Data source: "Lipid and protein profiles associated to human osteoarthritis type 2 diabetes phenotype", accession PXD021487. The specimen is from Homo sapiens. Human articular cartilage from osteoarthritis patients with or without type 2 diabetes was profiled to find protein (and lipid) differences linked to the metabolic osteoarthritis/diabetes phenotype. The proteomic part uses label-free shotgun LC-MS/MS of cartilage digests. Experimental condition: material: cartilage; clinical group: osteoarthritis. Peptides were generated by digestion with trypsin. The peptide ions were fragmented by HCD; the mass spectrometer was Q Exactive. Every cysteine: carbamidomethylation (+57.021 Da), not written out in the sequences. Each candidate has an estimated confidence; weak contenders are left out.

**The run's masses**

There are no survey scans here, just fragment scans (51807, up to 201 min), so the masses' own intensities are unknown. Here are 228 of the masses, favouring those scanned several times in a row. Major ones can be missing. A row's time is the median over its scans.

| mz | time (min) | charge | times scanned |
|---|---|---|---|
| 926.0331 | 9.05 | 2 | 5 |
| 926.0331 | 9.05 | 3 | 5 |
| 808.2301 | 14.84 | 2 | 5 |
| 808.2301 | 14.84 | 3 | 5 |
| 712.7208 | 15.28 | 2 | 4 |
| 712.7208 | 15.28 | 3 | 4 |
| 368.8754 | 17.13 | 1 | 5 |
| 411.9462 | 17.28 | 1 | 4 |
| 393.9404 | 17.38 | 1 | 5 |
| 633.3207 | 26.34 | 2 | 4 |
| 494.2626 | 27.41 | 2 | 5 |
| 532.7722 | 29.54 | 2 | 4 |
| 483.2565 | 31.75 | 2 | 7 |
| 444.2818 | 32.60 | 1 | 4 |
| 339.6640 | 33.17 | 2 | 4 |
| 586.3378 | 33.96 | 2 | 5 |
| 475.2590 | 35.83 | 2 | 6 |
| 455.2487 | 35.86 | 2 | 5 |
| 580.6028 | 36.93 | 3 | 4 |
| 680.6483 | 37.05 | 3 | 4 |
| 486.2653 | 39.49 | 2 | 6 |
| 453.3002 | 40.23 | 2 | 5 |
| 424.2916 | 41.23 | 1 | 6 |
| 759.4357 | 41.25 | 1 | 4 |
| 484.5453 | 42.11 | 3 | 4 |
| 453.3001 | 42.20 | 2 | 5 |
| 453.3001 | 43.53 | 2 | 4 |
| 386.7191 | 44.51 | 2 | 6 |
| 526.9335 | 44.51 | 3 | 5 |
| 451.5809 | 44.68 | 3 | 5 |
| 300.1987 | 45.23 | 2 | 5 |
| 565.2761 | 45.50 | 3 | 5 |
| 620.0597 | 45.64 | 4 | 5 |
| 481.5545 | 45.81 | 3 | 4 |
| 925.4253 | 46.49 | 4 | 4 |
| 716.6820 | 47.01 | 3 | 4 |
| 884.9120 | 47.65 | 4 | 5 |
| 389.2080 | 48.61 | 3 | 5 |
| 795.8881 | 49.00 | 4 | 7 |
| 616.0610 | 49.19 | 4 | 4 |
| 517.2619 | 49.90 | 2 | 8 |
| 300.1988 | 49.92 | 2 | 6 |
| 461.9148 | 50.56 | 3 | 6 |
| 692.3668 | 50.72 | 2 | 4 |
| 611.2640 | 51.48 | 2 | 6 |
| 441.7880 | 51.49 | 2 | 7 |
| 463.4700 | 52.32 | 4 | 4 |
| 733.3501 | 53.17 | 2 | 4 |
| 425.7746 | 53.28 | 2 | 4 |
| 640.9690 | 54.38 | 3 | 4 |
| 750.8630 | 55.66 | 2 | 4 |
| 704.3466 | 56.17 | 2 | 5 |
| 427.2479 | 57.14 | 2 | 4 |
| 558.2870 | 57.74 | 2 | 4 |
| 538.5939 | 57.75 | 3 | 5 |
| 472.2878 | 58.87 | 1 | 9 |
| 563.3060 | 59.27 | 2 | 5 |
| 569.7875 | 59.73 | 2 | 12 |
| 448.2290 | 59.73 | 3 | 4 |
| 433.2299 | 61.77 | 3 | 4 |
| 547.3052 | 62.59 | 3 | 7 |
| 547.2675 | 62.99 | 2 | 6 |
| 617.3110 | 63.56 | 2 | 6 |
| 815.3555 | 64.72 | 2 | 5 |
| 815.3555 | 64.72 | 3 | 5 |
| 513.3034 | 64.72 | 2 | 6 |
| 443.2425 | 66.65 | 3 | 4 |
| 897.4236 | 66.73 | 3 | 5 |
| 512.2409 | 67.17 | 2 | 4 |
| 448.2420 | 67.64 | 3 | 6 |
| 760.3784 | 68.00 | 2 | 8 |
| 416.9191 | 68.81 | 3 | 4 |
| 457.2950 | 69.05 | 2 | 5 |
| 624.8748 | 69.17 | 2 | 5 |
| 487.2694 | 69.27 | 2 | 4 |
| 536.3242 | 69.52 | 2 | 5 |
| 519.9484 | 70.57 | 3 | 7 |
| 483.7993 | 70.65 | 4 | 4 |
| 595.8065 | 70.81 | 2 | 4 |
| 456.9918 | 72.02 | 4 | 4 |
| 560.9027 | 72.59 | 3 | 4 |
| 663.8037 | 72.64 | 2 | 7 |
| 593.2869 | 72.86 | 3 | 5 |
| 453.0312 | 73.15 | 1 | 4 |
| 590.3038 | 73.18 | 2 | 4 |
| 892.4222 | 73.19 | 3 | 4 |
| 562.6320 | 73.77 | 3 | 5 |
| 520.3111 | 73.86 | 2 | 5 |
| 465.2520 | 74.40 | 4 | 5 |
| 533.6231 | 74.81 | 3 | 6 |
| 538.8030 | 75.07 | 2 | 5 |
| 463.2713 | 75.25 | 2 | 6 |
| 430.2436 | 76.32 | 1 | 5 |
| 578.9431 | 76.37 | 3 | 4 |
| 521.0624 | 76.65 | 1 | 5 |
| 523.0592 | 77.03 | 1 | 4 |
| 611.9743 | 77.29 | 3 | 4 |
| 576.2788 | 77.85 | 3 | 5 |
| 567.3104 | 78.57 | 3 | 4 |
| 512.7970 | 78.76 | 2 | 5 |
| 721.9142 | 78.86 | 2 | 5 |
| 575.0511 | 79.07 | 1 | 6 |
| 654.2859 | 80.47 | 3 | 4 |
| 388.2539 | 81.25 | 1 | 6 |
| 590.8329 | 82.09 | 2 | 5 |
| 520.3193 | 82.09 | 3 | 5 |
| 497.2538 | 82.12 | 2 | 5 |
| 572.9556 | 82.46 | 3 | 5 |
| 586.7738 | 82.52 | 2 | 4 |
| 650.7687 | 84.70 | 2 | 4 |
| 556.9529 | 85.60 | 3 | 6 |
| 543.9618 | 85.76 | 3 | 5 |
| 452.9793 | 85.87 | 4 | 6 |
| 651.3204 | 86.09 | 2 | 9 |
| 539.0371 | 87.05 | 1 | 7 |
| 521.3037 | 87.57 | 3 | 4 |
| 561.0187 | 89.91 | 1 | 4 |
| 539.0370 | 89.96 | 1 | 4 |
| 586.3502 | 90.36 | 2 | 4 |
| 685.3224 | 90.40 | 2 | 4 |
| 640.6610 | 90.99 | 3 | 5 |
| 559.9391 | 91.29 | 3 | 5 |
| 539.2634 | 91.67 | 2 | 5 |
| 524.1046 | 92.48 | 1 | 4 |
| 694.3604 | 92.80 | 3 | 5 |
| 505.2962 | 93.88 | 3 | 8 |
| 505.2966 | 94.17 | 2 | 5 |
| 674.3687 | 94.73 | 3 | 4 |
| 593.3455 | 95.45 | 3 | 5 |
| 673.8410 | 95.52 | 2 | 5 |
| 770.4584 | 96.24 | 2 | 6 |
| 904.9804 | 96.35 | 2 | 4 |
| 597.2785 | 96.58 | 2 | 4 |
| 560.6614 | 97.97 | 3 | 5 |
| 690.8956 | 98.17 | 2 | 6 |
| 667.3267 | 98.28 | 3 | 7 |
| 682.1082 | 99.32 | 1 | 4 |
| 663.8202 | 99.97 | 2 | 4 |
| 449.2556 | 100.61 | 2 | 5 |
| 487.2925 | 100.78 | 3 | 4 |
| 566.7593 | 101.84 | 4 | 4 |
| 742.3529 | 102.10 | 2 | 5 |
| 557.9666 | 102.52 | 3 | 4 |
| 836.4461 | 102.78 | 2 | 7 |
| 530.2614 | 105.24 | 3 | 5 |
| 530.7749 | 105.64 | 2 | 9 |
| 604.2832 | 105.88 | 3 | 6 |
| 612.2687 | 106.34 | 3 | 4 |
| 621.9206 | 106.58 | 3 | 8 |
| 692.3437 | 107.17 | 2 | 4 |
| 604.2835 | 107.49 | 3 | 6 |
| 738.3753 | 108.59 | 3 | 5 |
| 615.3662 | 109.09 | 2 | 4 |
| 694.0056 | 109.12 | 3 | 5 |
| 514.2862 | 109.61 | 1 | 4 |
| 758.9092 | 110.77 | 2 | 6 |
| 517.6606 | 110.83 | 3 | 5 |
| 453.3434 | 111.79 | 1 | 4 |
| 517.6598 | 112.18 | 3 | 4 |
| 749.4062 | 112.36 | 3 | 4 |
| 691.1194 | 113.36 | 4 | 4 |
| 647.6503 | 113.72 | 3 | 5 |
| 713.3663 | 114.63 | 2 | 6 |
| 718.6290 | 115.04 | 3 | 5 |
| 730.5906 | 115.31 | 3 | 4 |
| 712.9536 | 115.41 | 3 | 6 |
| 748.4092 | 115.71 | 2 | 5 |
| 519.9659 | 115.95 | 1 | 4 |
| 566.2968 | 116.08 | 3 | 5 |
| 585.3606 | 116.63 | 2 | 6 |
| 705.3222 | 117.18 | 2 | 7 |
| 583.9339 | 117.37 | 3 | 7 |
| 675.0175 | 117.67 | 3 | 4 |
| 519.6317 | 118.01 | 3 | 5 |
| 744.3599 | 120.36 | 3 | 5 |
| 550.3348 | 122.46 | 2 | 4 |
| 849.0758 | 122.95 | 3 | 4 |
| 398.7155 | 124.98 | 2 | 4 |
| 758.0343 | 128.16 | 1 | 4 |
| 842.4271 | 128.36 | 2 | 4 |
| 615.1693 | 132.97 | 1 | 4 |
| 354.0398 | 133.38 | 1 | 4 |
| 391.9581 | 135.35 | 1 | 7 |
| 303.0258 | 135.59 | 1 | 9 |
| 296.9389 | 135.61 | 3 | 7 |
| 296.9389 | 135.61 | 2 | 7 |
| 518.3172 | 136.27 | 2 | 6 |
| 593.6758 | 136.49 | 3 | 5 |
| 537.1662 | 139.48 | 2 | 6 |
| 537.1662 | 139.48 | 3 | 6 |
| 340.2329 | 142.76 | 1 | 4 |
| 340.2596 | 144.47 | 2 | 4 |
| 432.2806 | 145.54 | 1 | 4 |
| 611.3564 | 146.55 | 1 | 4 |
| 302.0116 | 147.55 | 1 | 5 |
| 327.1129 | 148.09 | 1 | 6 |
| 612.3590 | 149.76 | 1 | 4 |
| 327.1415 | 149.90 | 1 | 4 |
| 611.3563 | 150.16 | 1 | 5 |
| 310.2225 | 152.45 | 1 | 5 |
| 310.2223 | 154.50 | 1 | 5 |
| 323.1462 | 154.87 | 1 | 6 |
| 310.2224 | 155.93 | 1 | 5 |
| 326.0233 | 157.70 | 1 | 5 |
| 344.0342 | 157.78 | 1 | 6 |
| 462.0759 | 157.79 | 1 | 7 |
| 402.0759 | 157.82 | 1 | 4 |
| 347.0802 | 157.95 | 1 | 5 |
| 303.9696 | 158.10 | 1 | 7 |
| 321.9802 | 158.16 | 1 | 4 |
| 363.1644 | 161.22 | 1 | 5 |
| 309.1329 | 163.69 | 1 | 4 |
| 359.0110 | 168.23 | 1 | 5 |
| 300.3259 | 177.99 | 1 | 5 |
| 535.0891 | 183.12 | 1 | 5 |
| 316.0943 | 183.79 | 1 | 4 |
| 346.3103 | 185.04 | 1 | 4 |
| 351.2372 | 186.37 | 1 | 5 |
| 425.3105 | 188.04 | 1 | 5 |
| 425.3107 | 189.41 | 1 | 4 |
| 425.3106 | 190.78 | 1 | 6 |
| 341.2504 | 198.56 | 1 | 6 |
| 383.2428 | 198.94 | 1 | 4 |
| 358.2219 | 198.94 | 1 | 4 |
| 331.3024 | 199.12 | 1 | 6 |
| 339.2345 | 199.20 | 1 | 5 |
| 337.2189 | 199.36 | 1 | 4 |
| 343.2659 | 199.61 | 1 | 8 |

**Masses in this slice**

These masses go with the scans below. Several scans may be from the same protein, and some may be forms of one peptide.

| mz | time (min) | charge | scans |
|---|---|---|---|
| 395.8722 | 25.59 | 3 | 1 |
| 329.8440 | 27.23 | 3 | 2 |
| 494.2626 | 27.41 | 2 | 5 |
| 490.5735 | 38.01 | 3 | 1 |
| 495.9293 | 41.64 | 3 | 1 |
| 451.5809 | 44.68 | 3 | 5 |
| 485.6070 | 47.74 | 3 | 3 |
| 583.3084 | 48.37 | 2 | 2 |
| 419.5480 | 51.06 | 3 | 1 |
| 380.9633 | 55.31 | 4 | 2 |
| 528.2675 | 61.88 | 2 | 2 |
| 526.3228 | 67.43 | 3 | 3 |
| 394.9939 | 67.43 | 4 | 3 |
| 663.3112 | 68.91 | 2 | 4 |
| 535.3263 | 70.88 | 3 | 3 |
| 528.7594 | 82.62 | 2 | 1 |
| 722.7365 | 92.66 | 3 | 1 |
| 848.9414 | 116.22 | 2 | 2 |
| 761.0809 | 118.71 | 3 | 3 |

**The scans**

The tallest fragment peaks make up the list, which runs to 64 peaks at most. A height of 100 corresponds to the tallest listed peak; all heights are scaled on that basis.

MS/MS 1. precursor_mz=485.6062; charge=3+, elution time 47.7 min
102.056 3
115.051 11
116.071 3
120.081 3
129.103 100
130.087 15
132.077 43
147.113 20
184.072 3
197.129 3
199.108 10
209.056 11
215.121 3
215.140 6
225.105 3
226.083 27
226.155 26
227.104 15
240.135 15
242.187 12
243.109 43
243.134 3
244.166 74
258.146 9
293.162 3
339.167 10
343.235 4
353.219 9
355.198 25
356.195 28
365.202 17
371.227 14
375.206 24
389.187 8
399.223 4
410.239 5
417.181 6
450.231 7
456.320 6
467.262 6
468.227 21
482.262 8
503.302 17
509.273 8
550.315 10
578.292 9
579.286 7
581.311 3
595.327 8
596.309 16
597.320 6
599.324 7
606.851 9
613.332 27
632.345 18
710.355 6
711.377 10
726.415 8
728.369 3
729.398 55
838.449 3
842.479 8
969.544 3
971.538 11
Peak labels: 102.06 = immonium E, 129.10 = y1-18, 130.09 = y1-17, 147.11 = y1, 199.11 = PE-28 internal, 215.14 = EL-28 internal, 226.08 = b2-17, 226.16 = y2-18, 227.10 = PE internal, 240.14 = KE-18 internal, 242.19 = LK internal, 243.11 = b2, 243.13 = EL internal, 244.17 = y2, 258.15 = KE internal, 339.17 = b3-17, 353.22 = LKE-18 internal, 355.20 = b6-17^2, 356.20 = b3, 365.20 = y6^2, 371.23 = LKE internal, 375.21 = y3, 389.19 = EKM internal, 467.26 = b4-17, 503.30 = y4, 550.32 = y9^2, 595.33 = b5-18, 596.31 = b5-17, 597.32 = b10-18^2, 606.85 = y10^2, 613.33 = b5, 632.35 = y5, 726.42 = b6, 729.40 = y6, 842.48 = y7
Candidate sequences:
  NQLKELPEKMPK (secure, 99%)
Source protein: Decorin (DCN, P07585)

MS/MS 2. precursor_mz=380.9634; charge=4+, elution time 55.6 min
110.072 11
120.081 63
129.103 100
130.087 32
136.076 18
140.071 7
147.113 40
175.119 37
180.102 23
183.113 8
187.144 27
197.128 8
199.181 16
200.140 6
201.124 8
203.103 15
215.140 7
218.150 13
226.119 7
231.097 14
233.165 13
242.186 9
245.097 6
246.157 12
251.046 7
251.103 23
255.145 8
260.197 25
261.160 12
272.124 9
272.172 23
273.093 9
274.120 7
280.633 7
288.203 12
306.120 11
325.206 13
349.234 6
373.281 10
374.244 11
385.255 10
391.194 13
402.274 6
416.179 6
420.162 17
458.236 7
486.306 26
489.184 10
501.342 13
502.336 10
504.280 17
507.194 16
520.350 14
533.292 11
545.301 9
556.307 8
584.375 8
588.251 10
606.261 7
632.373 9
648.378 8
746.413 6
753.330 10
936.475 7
Peak labels: 120.08 = immonium F, 129.10 = y1-18, 130.09 = y1-17, 147.11 = y1, 187.14 = a2, 197.13 = b2-18, 215.14 = b2, 242.19 = y2-18, 260.20 = y2, 325.21 = y5^2, 374.24 = y3, 416.18 = KDGD internal, 502.34 = y4, 632.37 = y5-17, 936.48 = y8
Candidate sequences:
  ITEIKDGDFKNLK (secure, 99%)
Source protein: Decorin (DCN, P07585)

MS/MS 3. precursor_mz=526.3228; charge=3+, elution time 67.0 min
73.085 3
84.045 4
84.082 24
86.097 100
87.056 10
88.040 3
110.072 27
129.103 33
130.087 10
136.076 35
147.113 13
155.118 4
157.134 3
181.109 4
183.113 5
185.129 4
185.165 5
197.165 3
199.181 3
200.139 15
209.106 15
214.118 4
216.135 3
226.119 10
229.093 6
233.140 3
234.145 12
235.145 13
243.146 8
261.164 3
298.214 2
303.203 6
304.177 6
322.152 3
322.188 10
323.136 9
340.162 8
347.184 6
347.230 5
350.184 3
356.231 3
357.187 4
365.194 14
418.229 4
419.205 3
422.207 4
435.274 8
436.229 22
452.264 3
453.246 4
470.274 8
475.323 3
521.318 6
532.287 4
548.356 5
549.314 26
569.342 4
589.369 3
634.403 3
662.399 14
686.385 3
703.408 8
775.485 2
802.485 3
Peak labels: 84.08 = immonium K-17, 86.10 = immonium L/I, 87.06 = a1, 110.07 = immonium H, 129.10 = y1-18, 130.09 = y1-17, 147.11 = y1, 157.13 = AL-28 internal, 185.13 = AL internal, 200.14 = a2, 214.12 = VN internal, 216.14 = y2-18, 229.09 = NN internal, 234.15 = y2, 243.15 = NK internal, 298.21 = ALI internal, 322.19 = LHA internal, 347.18 = b3-18, 347.23 = y3, 356.23 = NKI internal, 357.19 = NNK internal, 365.19 = b3, 419.21 = b4-17, 435.27 = LHAL internal, 436.23 = b4, 470.27 = NNKI internal, 475.32 = y4, 521.32 = a5, 532.29 = b5-17, 549.31 = b5, 589.37 = y5, 634.40 = a6, 662.40 = b6, 686.39 = y6-17, 703.41 = y6, 775.49 = b7, 802.49 = y7
Candidate sequences:
  NLHALILVNNKISK (secure, 99%)
Source protein: Decorin (DCN, P07585)

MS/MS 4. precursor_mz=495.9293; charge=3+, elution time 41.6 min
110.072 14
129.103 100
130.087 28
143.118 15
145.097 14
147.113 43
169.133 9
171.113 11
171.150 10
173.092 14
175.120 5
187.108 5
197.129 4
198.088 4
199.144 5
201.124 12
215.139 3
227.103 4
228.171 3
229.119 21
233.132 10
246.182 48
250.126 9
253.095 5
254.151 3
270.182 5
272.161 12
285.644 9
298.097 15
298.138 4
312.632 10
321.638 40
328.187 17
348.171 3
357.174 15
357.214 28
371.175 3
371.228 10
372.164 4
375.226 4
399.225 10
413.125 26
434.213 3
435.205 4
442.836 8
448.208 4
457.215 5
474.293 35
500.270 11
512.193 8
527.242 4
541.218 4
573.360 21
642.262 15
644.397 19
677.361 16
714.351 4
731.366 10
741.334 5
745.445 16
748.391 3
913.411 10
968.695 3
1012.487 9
Peak labels: 110.07 = immonium H, 129.10 = y1-18, 130.09 = y1-17, 143.12 = AV-28 internal, 145.10 = TA-28 internal, 147.11 = y1, 171.11 = AV internal, 171.15 = VV-28 internal, 173.09 = TA internal, 199.14 = VV internal, 201.12 = VT internal, 228.17 = y2-18, 229.12 = VE internal, 246.18 = y2, 253.10 = HD internal, 254.15 = VTA-18 internal, 270.18 = AVV internal, 272.16 = VTA internal, 298.10 = CH internal, 312.63 = b5-18^2, 321.64 = b5^2, 328.19 = VVE internal, 357.21 = y3-18, 371.18 = b6^2, 371.23 = VTAV internal, 372.16 = b3-18, 375.23 = y3, 399.23 = AVVE internal, 413.13 = CHD internal, 448.21 = b8-18^2, 457.22 = b8^2, 474.29 = y4, 512.19 = CHDV internal, 527.24 = b4, 541.22 = KCHD internal, 573.36 = y5, 642.26 = b5, 644.40 = y6, 741.33 = b6, 745.45 = y7, 913.41 = b8, 1012.49 = b9
Candidate sequences:
  TKCHDVTAVVEVK (secure, 99%)
Source protein: Secreted frizzled-related protein 3 (FRZB, Q92765)

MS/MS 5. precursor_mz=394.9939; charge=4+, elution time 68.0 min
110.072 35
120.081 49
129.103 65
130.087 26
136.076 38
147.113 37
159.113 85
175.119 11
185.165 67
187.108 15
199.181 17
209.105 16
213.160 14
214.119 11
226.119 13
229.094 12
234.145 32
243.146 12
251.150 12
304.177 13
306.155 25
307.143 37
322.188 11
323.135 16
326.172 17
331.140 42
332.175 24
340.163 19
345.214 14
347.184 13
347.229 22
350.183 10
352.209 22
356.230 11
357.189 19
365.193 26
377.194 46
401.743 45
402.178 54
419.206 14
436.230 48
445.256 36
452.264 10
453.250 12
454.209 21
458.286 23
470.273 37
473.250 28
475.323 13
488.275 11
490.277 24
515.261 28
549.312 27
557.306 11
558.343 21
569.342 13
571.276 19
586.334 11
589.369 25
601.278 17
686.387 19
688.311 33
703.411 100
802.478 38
Same neutral mass as scan 3, in a different charge state. Recurring here: scan 3's b5, y1, y2, y3, y4, y5, y6 and y7.
Peak labels: 110.07 = immonium H, 129.10 = y1-18, 130.09 = y1-17, 147.11 = y1, 159.11 = y4^3, 234.15 = y2, 322.19 = LHA internal, 347.18 = b3-18, 347.23 = y3, 352.21 = y6^2, 356.23 = NKI internal, 357.19 = NNK internal, 365.19 = b3, 401.74 = y7^2, 419.21 = b4-17, 436.23 = b4, 458.29 = y8^2, 470.27 = NNKI internal, 475.32 = y4, 549.31 = b5, 589.37 = y5, 686.39 = y6-17, 703.41 = y6, 802.48 = y7
Candidate sequences:
  NLHALILVNNKISK (secure, 99%)
Source protein: Decorin (DCN, P07585)

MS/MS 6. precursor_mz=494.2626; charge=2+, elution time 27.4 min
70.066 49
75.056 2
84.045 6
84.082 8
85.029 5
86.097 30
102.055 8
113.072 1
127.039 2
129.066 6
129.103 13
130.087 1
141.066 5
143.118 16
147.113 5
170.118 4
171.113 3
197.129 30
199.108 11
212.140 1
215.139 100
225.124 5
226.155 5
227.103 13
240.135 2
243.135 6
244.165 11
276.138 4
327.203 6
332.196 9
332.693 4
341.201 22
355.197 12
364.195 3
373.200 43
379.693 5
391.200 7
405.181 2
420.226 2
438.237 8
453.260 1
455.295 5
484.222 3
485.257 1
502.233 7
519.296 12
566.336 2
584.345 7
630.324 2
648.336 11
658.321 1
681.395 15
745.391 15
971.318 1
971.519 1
Compared with scan 1, the neutral mass is about 467.29 Da lighter. Shared peaks include that scan's y1 and y2. Shifted by that mass, divided by the ion's charge: scan 1's y10^2 to 373.20 (y6^2 here).
Peak labels: 70.07 = immonium P, 84.05 = immonium E-18, 84.08 = immonium K-17, 86.10 = immonium L/I, 102.06 = a1, 129.10 = y1-18, 130.09 = y1-17, 147.11 = y1, 199.11 = PE-28 internal, 215.14 = a2, 225.12 = b2-18, 226.16 = y2-18, 227.10 = PE internal, 243.14 = b2, 244.17 = y2, 276.14 = KM[+15.9949] internal, 327.20 = y3-64, 341.20 = y6-64^2, 355.20 = PEK internal, 364.20 = y6-18^2, 373.20 = y6^2, 391.20 = y3, 405.18 = EKM[+15.9949] internal, 455.30 = y4-64, 485.26 = parent-18^2, 502.23 = PEKM[+15.9949] internal, 519.30 = y4, 584.35 = y5-64, 630.32 = y5-18, 648.34 = y5, 681.40 = y6-64, 745.39 = y6
Candidate sequences:
  ELPEKM[+15.9949]PK (secure, 99%)
Source protein: Decorin (DCN, P07585)

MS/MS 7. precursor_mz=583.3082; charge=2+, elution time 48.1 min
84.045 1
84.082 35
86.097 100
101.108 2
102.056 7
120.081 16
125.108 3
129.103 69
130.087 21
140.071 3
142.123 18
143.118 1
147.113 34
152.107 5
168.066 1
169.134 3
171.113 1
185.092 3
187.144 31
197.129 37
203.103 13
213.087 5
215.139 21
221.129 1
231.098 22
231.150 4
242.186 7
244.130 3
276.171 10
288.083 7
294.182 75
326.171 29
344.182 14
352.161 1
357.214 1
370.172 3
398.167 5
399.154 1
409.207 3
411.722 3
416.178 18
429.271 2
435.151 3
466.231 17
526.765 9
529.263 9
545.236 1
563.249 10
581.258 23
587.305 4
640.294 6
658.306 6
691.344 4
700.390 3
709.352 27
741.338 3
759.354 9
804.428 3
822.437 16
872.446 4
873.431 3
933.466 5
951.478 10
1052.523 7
Against scan 2, this peptide measures about 355.22 Da lighter. The peaks in common include scan 2's b2 and y1. Shifted by that mass: scan 2's y8 to 581.26 (y5 here).
Peak labels: 84.05 = immonium E-18, 84.08 = immonium K-17, 86.10 = immonium L/I, 101.11 = immonium K, 102.06 = immonium E, 120.08 = immonium F, 129.10 = y1-18, 130.09 = y1-17, 147.11 = y1, 187.14 = a2, 197.13 = b2-18, 203.10 = TE-28 internal, 213.09 = TE-18 internal, 215.14 = b2, 231.10 = TE internal, 242.19 = IK internal, 244.13 = KD internal, 276.17 = y2-18, 288.08 = DGD internal, 294.18 = y2, 326.17 = b3-18, 344.18 = b3, 357.21 = IKD internal, 409.21 = y3, 411.72 = y7^2, 416.18 = KDGD internal, 435.15 = DGDF internal, 466.23 = y4, 526.77 = y9^2, 563.25 = y5-18, 581.26 = y5, 691.34 = y6-18, 700.39 = b6, 709.35 = y6, 804.43 = y7-18, 822.44 = y7, 872.45 = b8, 933.47 = y8-18, 951.48 = y8, 1052.52 = y9
Candidate sequences:
  ITEIKDGDFK (secure, 99%)
Source protein: Decorin (DCN, P07585)

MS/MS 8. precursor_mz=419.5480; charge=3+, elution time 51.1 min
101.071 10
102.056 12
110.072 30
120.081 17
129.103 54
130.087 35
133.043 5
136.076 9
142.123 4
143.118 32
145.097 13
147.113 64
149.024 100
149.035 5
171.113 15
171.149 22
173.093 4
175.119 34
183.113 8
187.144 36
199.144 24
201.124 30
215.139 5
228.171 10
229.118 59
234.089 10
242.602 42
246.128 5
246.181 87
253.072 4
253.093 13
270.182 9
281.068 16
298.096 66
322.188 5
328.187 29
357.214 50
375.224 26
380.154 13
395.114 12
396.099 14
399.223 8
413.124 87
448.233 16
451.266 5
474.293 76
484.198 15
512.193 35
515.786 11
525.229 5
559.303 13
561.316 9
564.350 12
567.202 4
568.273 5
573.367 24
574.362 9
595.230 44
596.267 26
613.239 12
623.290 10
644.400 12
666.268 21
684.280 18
Relative to scan 4, the neutral mass is about 229.14 Da lighter. Shared peaks include that scan's y1, y2, y3, y4, y5 and y6. Moved by the same mass: that scan's b4 to 298.10 (b2 here), b5 to 413.12 (b3 here), b6 to 512.19 (b4 here), b8 to 684.28 (b6 here).
Peak labels: 102.06 = immonium E, 110.07 = immonium H, 129.10 = y1-18, 130.09 = y1-17, 133.04 = a1, 143.12 = AV-28 internal, 145.10 = TA-28 internal, 147.11 = y1, 171.11 = AV internal, 171.15 = VV-28 internal, 173.09 = TA internal, 183.11 = VT-18 internal, 199.14 = VV internal, 201.12 = VT internal, 228.17 = y2-18, 229.12 = VE internal, 246.18 = y2, 253.09 = HD internal, 270.18 = AVV internal, 298.10 = b2, 328.19 = VVE internal, 357.21 = y3-18, 375.22 = y3, 395.11 = b3-18, 399.22 = AVVE internal, 413.12 = b3, 474.29 = y4, 484.20 = a4, 512.19 = b4, 573.37 = y5, 595.23 = b5-18, 613.24 = b5, 644.40 = y6, 666.27 = b6-18, 684.28 = b6
Candidate sequences:
  CHDVTAVVEVK (secure, 99%)
Source protein: Secreted frizzled-related protein 3 (FRZB, Q92765)

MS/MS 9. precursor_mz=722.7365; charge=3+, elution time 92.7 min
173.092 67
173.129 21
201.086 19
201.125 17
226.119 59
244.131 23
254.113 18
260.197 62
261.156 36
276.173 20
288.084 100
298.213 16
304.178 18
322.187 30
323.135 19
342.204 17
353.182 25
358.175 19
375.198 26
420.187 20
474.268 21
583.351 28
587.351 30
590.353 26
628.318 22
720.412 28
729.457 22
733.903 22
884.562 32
Peak labels: 244.13 = y2-17, 261.16 = y2, 288.08 = b3, 298.21 = ALI internal, 322.19 = LHA internal, 342.20 = y6-17^2, 358.18 = y3-17, 375.20 = y3, 474.27 = y4, 587.35 = y5, 884.56 = y8
Candidate sequences:
  DGDFKNLKNLHALILVNNK (probable, 90%)
Source protein: Decorin (DCN, P07585)

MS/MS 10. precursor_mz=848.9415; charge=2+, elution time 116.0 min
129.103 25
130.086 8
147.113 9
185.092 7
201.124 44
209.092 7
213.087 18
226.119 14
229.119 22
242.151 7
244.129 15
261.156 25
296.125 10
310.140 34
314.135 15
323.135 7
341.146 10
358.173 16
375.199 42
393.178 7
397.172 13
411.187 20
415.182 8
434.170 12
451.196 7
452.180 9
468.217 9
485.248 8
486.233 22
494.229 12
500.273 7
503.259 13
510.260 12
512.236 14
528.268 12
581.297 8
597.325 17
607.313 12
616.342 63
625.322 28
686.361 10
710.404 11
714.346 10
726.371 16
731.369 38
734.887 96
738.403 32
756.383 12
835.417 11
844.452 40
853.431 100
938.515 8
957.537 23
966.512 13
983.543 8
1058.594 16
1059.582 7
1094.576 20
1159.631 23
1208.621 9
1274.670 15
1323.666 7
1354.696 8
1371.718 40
Peak labels: 129.10 = y1-18, 130.09 = y1-17, 147.11 = y1, 185.09 = PD-28 internal, 201.12 = a2, 213.09 = PD internal, 229.12 = b2, 242.15 = LQ internal, 244.13 = y2-17, 261.16 = y2, 296.13 = PDT-18 internal, 310.14 = PPD internal, 314.14 = PDT internal, 358.17 = y3-17, 375.20 = y3, 411.19 = PPDT internal, 415.18 = PDTT internal, 485.25 = y4-18, 486.23 = y4-17, 503.26 = y4, 512.24 = PPDTT internal, 528.27 = PDTTL internal, 616.34 = y5, 625.32 = PPDTTL internal, 686.36 = y12^2, 714.35 = y6-17, 726.37 = y13-17^2, 731.37 = y6, 734.89 = y13^2, 835.42 = b8-18, 844.45 = y7, 853.43 = b8, 938.52 = a9, 957.54 = y8, 966.51 = b9, 1058.59 = y9, 1159.63 = y10, 1274.67 = y11, 1354.70 = y12-17, 1371.72 = y12
Candidate sequences:
  DLPPDTTLLDLQNNK (secure, 99%)
Source protein: Decorin (DCN, P07585)

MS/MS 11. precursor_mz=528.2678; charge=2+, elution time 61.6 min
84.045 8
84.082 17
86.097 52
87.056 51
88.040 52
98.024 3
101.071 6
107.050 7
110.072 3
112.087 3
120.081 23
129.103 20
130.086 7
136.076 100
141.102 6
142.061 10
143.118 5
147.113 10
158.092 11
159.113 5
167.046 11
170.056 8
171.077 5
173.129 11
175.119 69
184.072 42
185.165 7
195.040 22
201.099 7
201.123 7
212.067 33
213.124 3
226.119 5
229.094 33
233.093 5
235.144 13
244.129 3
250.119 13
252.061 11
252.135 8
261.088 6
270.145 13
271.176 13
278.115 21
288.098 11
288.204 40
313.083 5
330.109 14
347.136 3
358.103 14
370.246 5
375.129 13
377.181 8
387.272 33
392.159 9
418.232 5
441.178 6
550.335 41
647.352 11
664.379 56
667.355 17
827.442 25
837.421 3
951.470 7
Peak labels: 86.10 = immonium L/I, 87.06 = a1, 112.09 = immonium R-17, 136.08 = immonium Y, 158.09 = y1-17, 175.12 = y1, 201.10 = a2, 212.07 = b2-17, 229.09 = b2, 250.12 = NY-28 internal, 271.18 = y2-17, 278.12 = NY internal, 288.20 = y2, 370.25 = y3-17, 375.13 = b3-17, 377.18 = NYV internal, 387.27 = y3, 392.16 = b3, 441.18 = YNY internal, 550.34 = y4, 647.35 = y5-17, 664.38 = y5, 827.44 = y6
Candidate sequences:
  NNYNYVIR (secure, 99%)
Source protein: Secreted frizzled-related protein 3 (FRZB, Q92765)

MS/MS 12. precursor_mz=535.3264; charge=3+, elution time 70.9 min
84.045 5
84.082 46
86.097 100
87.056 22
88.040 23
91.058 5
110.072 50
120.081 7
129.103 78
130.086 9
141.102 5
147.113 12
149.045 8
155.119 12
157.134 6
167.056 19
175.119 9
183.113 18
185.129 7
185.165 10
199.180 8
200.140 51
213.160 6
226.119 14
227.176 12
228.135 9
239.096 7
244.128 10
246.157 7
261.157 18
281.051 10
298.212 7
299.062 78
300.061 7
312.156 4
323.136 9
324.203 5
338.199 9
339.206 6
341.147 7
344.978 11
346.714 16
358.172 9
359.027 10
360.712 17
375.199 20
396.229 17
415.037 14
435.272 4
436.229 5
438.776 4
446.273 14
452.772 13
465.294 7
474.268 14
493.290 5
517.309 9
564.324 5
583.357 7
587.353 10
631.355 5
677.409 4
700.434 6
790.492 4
Against scan 9, the neutral mass is about 562.23 Da lighter. Shared peaks include that scan's y2, y3, y4 and y5.
Peak labels: 84.08 = immonium K-17, 86.10 = immonium L/I, 87.06 = a1, 110.07 = immonium H, 129.10 = y1-18, 130.09 = y1-17, 147.11 = y1, 157.13 = AL-28 internal, 185.13 = AL internal, 185.17 = LV-28 internal, 199.18 = LI-28 internal, 200.14 = a2, 213.16 = LV internal, 227.18 = LI internal, 228.14 = b2, 244.13 = y2-17, 261.16 = y2, 298.21 = ALI internal, 339.21 = b3-17, 358.17 = y3-17, 360.71 = b6^2, 375.20 = y3, 396.23 = b7^2, 435.27 = LHAL internal, 436.23 = NLHA internal, 452.77 = b8^2, 474.27 = y4, 493.29 = KNLH internal, 583.36 = b5, 587.35 = y5, 700.43 = y6
Candidate sequences:
  NLKNLHALILVNNK (secure, 99%)
Source protein: Decorin (DCN, P07585)

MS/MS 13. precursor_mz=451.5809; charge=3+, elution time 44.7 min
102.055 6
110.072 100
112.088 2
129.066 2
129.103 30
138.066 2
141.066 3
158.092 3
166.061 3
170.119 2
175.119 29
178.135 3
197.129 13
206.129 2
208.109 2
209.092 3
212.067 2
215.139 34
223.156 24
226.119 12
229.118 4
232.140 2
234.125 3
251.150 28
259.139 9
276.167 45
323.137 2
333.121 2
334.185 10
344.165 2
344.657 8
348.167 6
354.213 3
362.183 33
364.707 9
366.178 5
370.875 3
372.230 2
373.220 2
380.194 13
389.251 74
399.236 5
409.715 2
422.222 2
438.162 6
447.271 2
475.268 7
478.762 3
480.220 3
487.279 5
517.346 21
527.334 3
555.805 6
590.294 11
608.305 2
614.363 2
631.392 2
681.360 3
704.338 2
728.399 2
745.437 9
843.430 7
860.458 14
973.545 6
Peak labels: 102.06 = a1, 110.07 = immonium H, 112.09 = immonium R-17, 158.09 = y1-17, 175.12 = y1, 215.14 = a2, 223.16 = LH-28 internal, 229.12 = LD internal, 251.15 = LH internal, 259.14 = y2-17, 276.17 = y2, 362.18 = b3-18, 364.71 = y6-17^2, 366.18 = HLD internal, 370.88 = y9^3, 373.22 = y6^2, 380.19 = b3, 389.25 = y3, 422.22 = y7-17^2, 475.27 = b4-18, 478.76 = y8-17^2, 480.22 = HLDN internal, 487.28 = y8^2, 517.35 = y4, 555.81 = y9^2, 590.29 = b5-18, 608.31 = b5, 614.36 = y5-17, 631.39 = y5, 704.34 = b6-18, 745.44 = y6, 843.43 = y7-17, 860.46 = y7, 973.55 = y8
Candidate sequences:
  ELHLDNNKLTR (secure, 99%)
Source protein: Decorin (DCN, P07585)

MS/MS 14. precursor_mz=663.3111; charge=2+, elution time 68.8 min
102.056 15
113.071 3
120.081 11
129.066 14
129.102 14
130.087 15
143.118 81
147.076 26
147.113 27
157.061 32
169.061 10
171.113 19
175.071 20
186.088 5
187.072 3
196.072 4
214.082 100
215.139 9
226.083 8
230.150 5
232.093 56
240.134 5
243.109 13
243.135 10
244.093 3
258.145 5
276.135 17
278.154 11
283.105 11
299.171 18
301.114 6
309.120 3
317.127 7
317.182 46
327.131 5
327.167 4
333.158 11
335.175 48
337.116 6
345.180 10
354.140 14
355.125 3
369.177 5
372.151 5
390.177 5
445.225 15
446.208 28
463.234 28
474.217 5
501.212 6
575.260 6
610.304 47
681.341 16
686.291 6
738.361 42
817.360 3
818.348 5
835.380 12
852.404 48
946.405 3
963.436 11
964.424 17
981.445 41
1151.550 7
Peak labels: 102.06 = immonium E, 120.08 = immonium F, 129.07 = GA internal, 129.10 = y1-18, 130.09 = y1-17, 143.12 = GI-28 internal, 147.08 = a2, 147.11 = y1, 157.06 = b2-18, 171.11 = GI internal, 175.07 = b2, 186.09 = QG internal, 214.08 = b3-18, 215.14 = IE-28 internal, 226.08 = EN-18 internal, 232.09 = b3, 240.13 = SGI-18 internal, 243.11 = NGA internal, 243.14 = IE internal, 244.09 = EN internal, 258.15 = SGI internal, 276.14 = FQ internal, 278.15 = y2, 283.11 = ENG-18 internal, 301.11 = ENG internal, 317.13 = QGM internal, 317.18 = a4, 327.17 = b4-18, 333.16 = FQG internal, 335.18 = y3, 345.18 = b4, 372.15 = ENGA internal, 390.18 = NGAF internal, 445.23 = y4-18, 446.21 = y4-17, 463.23 = y4, 474.22 = b5, 610.30 = y5, 681.34 = y6, 738.36 = y7, 835.38 = y8-17, 852.40 = y8, 963.44 = y9-18, 964.42 = y9-17, 981.45 = y9, 1151.55 = y11
Candidate sequences:
  SSGIENGAFQGMK (secure, 99%)
Source protein: Decorin (DCN, P07585)

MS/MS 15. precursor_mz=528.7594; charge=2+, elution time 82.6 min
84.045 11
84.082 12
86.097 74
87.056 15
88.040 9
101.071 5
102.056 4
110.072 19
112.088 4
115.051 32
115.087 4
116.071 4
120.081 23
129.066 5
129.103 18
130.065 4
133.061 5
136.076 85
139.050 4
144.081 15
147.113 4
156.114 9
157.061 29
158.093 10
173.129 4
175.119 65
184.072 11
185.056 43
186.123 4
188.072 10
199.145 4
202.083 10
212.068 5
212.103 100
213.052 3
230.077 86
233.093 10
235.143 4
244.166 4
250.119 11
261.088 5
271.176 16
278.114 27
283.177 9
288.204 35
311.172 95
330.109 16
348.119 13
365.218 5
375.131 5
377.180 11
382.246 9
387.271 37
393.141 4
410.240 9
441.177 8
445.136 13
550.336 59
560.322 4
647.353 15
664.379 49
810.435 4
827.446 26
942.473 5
Compared with scan 11, the neutral mass is about 0.98 Da heavier. Shared peaks include scan 11's y1, y2, y3, y4, y5 and y6. Shifted by that mass: scan 11's b2 to 230.08, b3 to 393.14.
Peak labels: 86.10 = immonium L/I, 87.06 = a1, 112.09 = immonium R-17, 136.08 = immonium Y, 158.09 = y1-17, 175.12 = y1, 202.08 = a2, 212.07 = b2-18, 213.05 = b2-17, 230.08 = b2, 250.12 = YN-28 internal, 271.18 = y2-17, 278.11 = YN internal, 288.20 = y2, 375.13 = b3-18, 377.18 = NYV internal, 387.27 = y3, 393.14 = b3, 441.18 = YNY internal, 550.34 = y4, 647.35 = y5-17, 664.38 = y5, 827.45 = y6, 942.47 = y7
Candidate sequences:
  NN[+0.9840]YNYVIR (probable, 90%)
  N[+0.9840]NYNYVIR (outside chance, 5%)
The peaks do not settle the modification site.
Source protein: Secreted frizzled-related protein 3 (FRZB, Q92765)

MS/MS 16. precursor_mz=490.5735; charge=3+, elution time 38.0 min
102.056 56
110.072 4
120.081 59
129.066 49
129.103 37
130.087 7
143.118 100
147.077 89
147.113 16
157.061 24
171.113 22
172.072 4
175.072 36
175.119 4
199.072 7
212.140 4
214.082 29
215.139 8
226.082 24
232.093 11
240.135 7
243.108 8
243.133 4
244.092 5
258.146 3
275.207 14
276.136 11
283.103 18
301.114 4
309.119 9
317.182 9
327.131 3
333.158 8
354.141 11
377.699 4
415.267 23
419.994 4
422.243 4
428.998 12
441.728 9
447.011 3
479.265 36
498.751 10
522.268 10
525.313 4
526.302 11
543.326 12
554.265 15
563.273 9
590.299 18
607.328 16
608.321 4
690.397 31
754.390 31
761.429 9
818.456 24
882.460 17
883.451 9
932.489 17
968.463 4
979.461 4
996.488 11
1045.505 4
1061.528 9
Relative to scan 14, the neutral mass is about 144.09 Da heavier. Shared peaks include scan 14's b2, b3 and y1. Shifted by that mass: scan 14's y2 to 422.24 (y3 here), y3 to 479.27 (y4 here), y4 to 607.33 (y5 here), y5 to 754.39 (y6 here), y7 to 882.46 (y8 here).
Peak labels: 102.06 = immonium E, 120.08 = immonium F, 129.07 = GA internal, 129.10 = y1-18, 130.09 = y1-17, 143.12 = GI-28 internal, 147.08 = a2, 147.11 = y1, 157.06 = b2-18, 171.11 = GI internal, 172.07 = NG internal, 175.07 = b2, 214.08 = b3-18, 215.14 = IE-28 internal, 226.08 = EN-18 internal, 232.09 = b3, 240.14 = y4^2, 243.11 = NGA internal, 243.13 = IE internal, 244.09 = EN internal, 258.15 = SGI internal, 275.21 = y2, 276.14 = FQ internal, 283.10 = ENG-18 internal, 301.11 = ENG internal, 333.16 = FQG internal, 377.70 = y6^2, 415.27 = y4-64, 422.24 = y3, 441.73 = y8^2, 479.27 = y4, 498.75 = y9^2, 543.33 = y5-64, 554.27 = y10-18^2, 563.27 = y10^2, 590.30 = y5-17, 607.33 = y5, 690.40 = y6-64, 754.39 = y6, 761.43 = y7-64, 818.46 = y8-64, 882.46 = y8, 932.49 = y9-64, 979.46 = y9-17, 996.49 = y9
Candidate sequences:
  SSGIENGAFQGM[+15.9949]KK (secure, 99%)
Source protein: Decorin (DCN, P07585)

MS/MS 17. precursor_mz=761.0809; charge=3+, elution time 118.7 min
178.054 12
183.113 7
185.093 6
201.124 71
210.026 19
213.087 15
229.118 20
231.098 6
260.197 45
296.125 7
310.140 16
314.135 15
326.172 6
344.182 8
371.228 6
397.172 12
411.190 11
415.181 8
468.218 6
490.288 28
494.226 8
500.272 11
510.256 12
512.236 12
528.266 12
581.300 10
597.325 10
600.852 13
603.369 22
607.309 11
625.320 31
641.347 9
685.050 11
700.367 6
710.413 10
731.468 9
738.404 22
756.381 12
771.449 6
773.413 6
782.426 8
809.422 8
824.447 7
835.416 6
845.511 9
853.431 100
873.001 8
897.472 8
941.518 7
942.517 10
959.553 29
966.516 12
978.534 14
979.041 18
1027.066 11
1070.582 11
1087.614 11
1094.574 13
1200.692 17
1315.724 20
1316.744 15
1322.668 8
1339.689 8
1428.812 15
Compared with scan 10, this peptide measures about 584.35 Da heavier. Shared peaks include that scan's b2, b8 and b9. Shifted by that mass: scan 10's y1 to 731.47 (y6 here), y2 to 845.51 (y7 here), y3 to 959.55 (y8 here), y4 to 1087.61 (y9 here), y5 to 1200.69 (y10 here).
Peak labels: 185.09 = PD-28 internal, 201.12 = a2, 213.09 = PD internal, 229.12 = b2, 231.10 = TE internal, 260.20 = y2, 296.13 = PDT-18 internal, 310.14 = PPD internal, 314.14 = PDT internal, 326.17 = b3, 344.18 = ITE internal, 371.23 = y3-18, 411.19 = PPDT internal, 415.18 = PDTT internal, 490.29 = y4, 512.24 = PPDTT internal, 528.27 = PDTTL internal, 600.85 = y10^2, 603.37 = y5, 625.32 = PPDTTL internal, 641.35 = PDTTLL internal, 731.47 = y6, 771.45 = y13^2, 835.42 = b8-18, 845.51 = y7, 853.43 = b8, 959.55 = y8, 966.52 = b9, 978.53 = y17^2, 979.04 = y17^2 isotope, 1027.07 = y18^2, 1070.58 = y9-17, 1087.61 = y9, 1200.69 = y10, 1315.72 = y11, 1428.81 = y12
Candidate sequences:
  DLPPDTTLLDLQNNKITEIK (secure, 99%)
Source protein: Decorin (DCN, P07585)

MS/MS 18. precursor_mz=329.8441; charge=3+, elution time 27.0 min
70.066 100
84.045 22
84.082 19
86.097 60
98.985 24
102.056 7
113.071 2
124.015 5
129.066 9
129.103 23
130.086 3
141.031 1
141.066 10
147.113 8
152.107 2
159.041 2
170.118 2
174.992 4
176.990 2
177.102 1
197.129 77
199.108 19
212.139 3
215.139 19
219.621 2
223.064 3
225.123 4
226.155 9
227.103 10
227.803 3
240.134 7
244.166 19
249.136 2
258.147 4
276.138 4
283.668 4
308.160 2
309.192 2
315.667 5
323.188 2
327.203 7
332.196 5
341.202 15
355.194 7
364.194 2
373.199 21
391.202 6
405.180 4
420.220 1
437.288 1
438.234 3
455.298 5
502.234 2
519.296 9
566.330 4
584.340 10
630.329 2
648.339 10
Same neutral mass as scan 6, at another charge and at about the same time. Recurring here: that scan's y1, y2, y3, y4, y5 and y6^2.
Peak labels: 70.07 = immonium P, 84.05 = immonium E-18, 84.08 = immonium K-17, 86.10 = immonium L/I, 102.06 = a1, 129.10 = y1-18, 130.09 = y1-17, 147.11 = y1, 199.11 = PE-28 internal, 215.14 = a2, 225.12 = b2-18, 226.16 = y2-18, 227.10 = PE internal, 240.13 = EK-18 internal, 244.17 = y2, 249.14 = y6^3, 258.15 = EK internal, 276.14 = KM[+15.9949] internal, 315.67 = y5-18^2, 327.20 = y3-64, 341.20 = y6-64^2, 364.19 = y6-18^2, 373.20 = y6^2, 391.20 = y3, 405.18 = EKM[+15.9949] internal, 455.30 = y4-64, 502.23 = PEKM[+15.9949] internal, 519.30 = y4, 584.34 = y5-64, 630.33 = y5-18, 648.34 = y5
Candidate sequences:
  ELPEKM[+15.9949]PK (secure, 99%)
Source protein: Decorin (DCN, P07585)

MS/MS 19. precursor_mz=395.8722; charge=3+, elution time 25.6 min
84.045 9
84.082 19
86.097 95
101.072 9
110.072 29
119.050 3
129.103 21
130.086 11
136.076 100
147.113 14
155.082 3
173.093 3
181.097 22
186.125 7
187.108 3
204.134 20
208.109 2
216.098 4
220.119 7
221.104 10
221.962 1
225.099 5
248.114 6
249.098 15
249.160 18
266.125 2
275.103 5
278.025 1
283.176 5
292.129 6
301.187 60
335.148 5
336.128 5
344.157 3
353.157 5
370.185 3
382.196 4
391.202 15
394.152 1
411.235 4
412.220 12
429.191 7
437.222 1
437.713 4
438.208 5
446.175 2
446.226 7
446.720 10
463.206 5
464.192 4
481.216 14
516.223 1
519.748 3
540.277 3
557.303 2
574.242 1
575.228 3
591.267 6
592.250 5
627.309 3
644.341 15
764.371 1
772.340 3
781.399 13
Peak labels: 84.05 = immonium Q-17, 84.08 = immonium K-17, 86.10 = immonium L/I, 101.07 = immonium Q, 110.07 = immonium H, 129.10 = y1-18, 130.09 = y1-17, 136.08 = immonium Y, 147.11 = y1, 155.08 = PG internal, 186.13 = y2-18, 187.11 = y2-17, 204.13 = y2, 216.10 = SQ internal, 225.10 = HS internal, 249.16 = a2, 266.13 = QH internal, 283.18 = y3-18, 292.13 = YQ internal, 301.19 = y3, 335.15 = QHS-18 internal, 344.16 = SQQ internal, 353.16 = QHS internal, 382.20 = y7-18^2, 391.20 = y7^2, 411.24 = y4-18, 412.22 = y4-17, 429.19 = YQH internal, 446.23 = y8-18^2, 446.72 = y8-17^2, 481.22 = QHSQ internal, 516.22 = YQHS internal, 540.28 = y5-17, 557.30 = y5, 627.31 = y6-17, 644.34 = y6, 764.37 = y7-17, 781.40 = y7
Candidate sequences:
  LYQHSQQPGK (secure, 99%)
Source protein: Latent-transforming growth factor beta-binding protein 1 (LTBP1, Q14766)

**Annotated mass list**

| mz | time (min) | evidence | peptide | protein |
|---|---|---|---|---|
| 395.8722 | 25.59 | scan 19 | LYQHSQQPGK | LTBP1 |
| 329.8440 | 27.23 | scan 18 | ELPEKM[+15.9949]PK | DCN |
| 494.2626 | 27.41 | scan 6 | ELPEKM[+15.9949]PK | DCN |
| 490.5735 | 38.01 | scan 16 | SSGIENGAFQGM[+15.9949]KK | DCN |
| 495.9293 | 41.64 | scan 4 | TKCHDVTAVVEVK | FRZB |
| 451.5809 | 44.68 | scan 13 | ELHLDNNKLTR | DCN |
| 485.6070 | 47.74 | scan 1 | NQLKELPEKMPK | DCN |
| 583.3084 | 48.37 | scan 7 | ITEIKDGDFK | DCN |
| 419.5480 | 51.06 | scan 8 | CHDVTAVVEVK | FRZB |
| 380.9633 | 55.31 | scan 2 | ITEIKDGDFKNLK | DCN |
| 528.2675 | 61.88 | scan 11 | NNYNYVIR | FRZB |
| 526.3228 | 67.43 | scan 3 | NLHALILVNNKISK | DCN |
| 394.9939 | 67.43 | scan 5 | NLHALILVNNKISK | DCN |
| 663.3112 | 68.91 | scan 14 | SSGIENGAFQGMK | DCN |
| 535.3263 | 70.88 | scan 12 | NLKNLHALILVNNK | DCN |
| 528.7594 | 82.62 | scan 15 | NN[+0.9840]YNYVIR (site uncertain) | FRZB |
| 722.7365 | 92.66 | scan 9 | DGDFKNLKNLHALILVNNK | DCN |
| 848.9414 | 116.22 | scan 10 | DLPPDTTLLDLQNNK | DCN |
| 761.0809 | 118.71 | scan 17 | DLPPDTTLLDLQNNKITEIK | DCN |

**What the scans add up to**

- Scans 1, 2, 3, 5, 6, 7, 9, 10, 12, 13, 14, 16, 17 and 18: 12 peptides of Decorin (DCN, P07585). These scans cover residues 78-119, 139-150, 188-201 and 273-283 of its 359 residues.
- Scans 4, 8, 11 and 15: 3 peptides of Secreted frizzled-related protein 3 (FRZB, Q92765). These scans cover residues 193-200 and 208-220 of its 325 residues.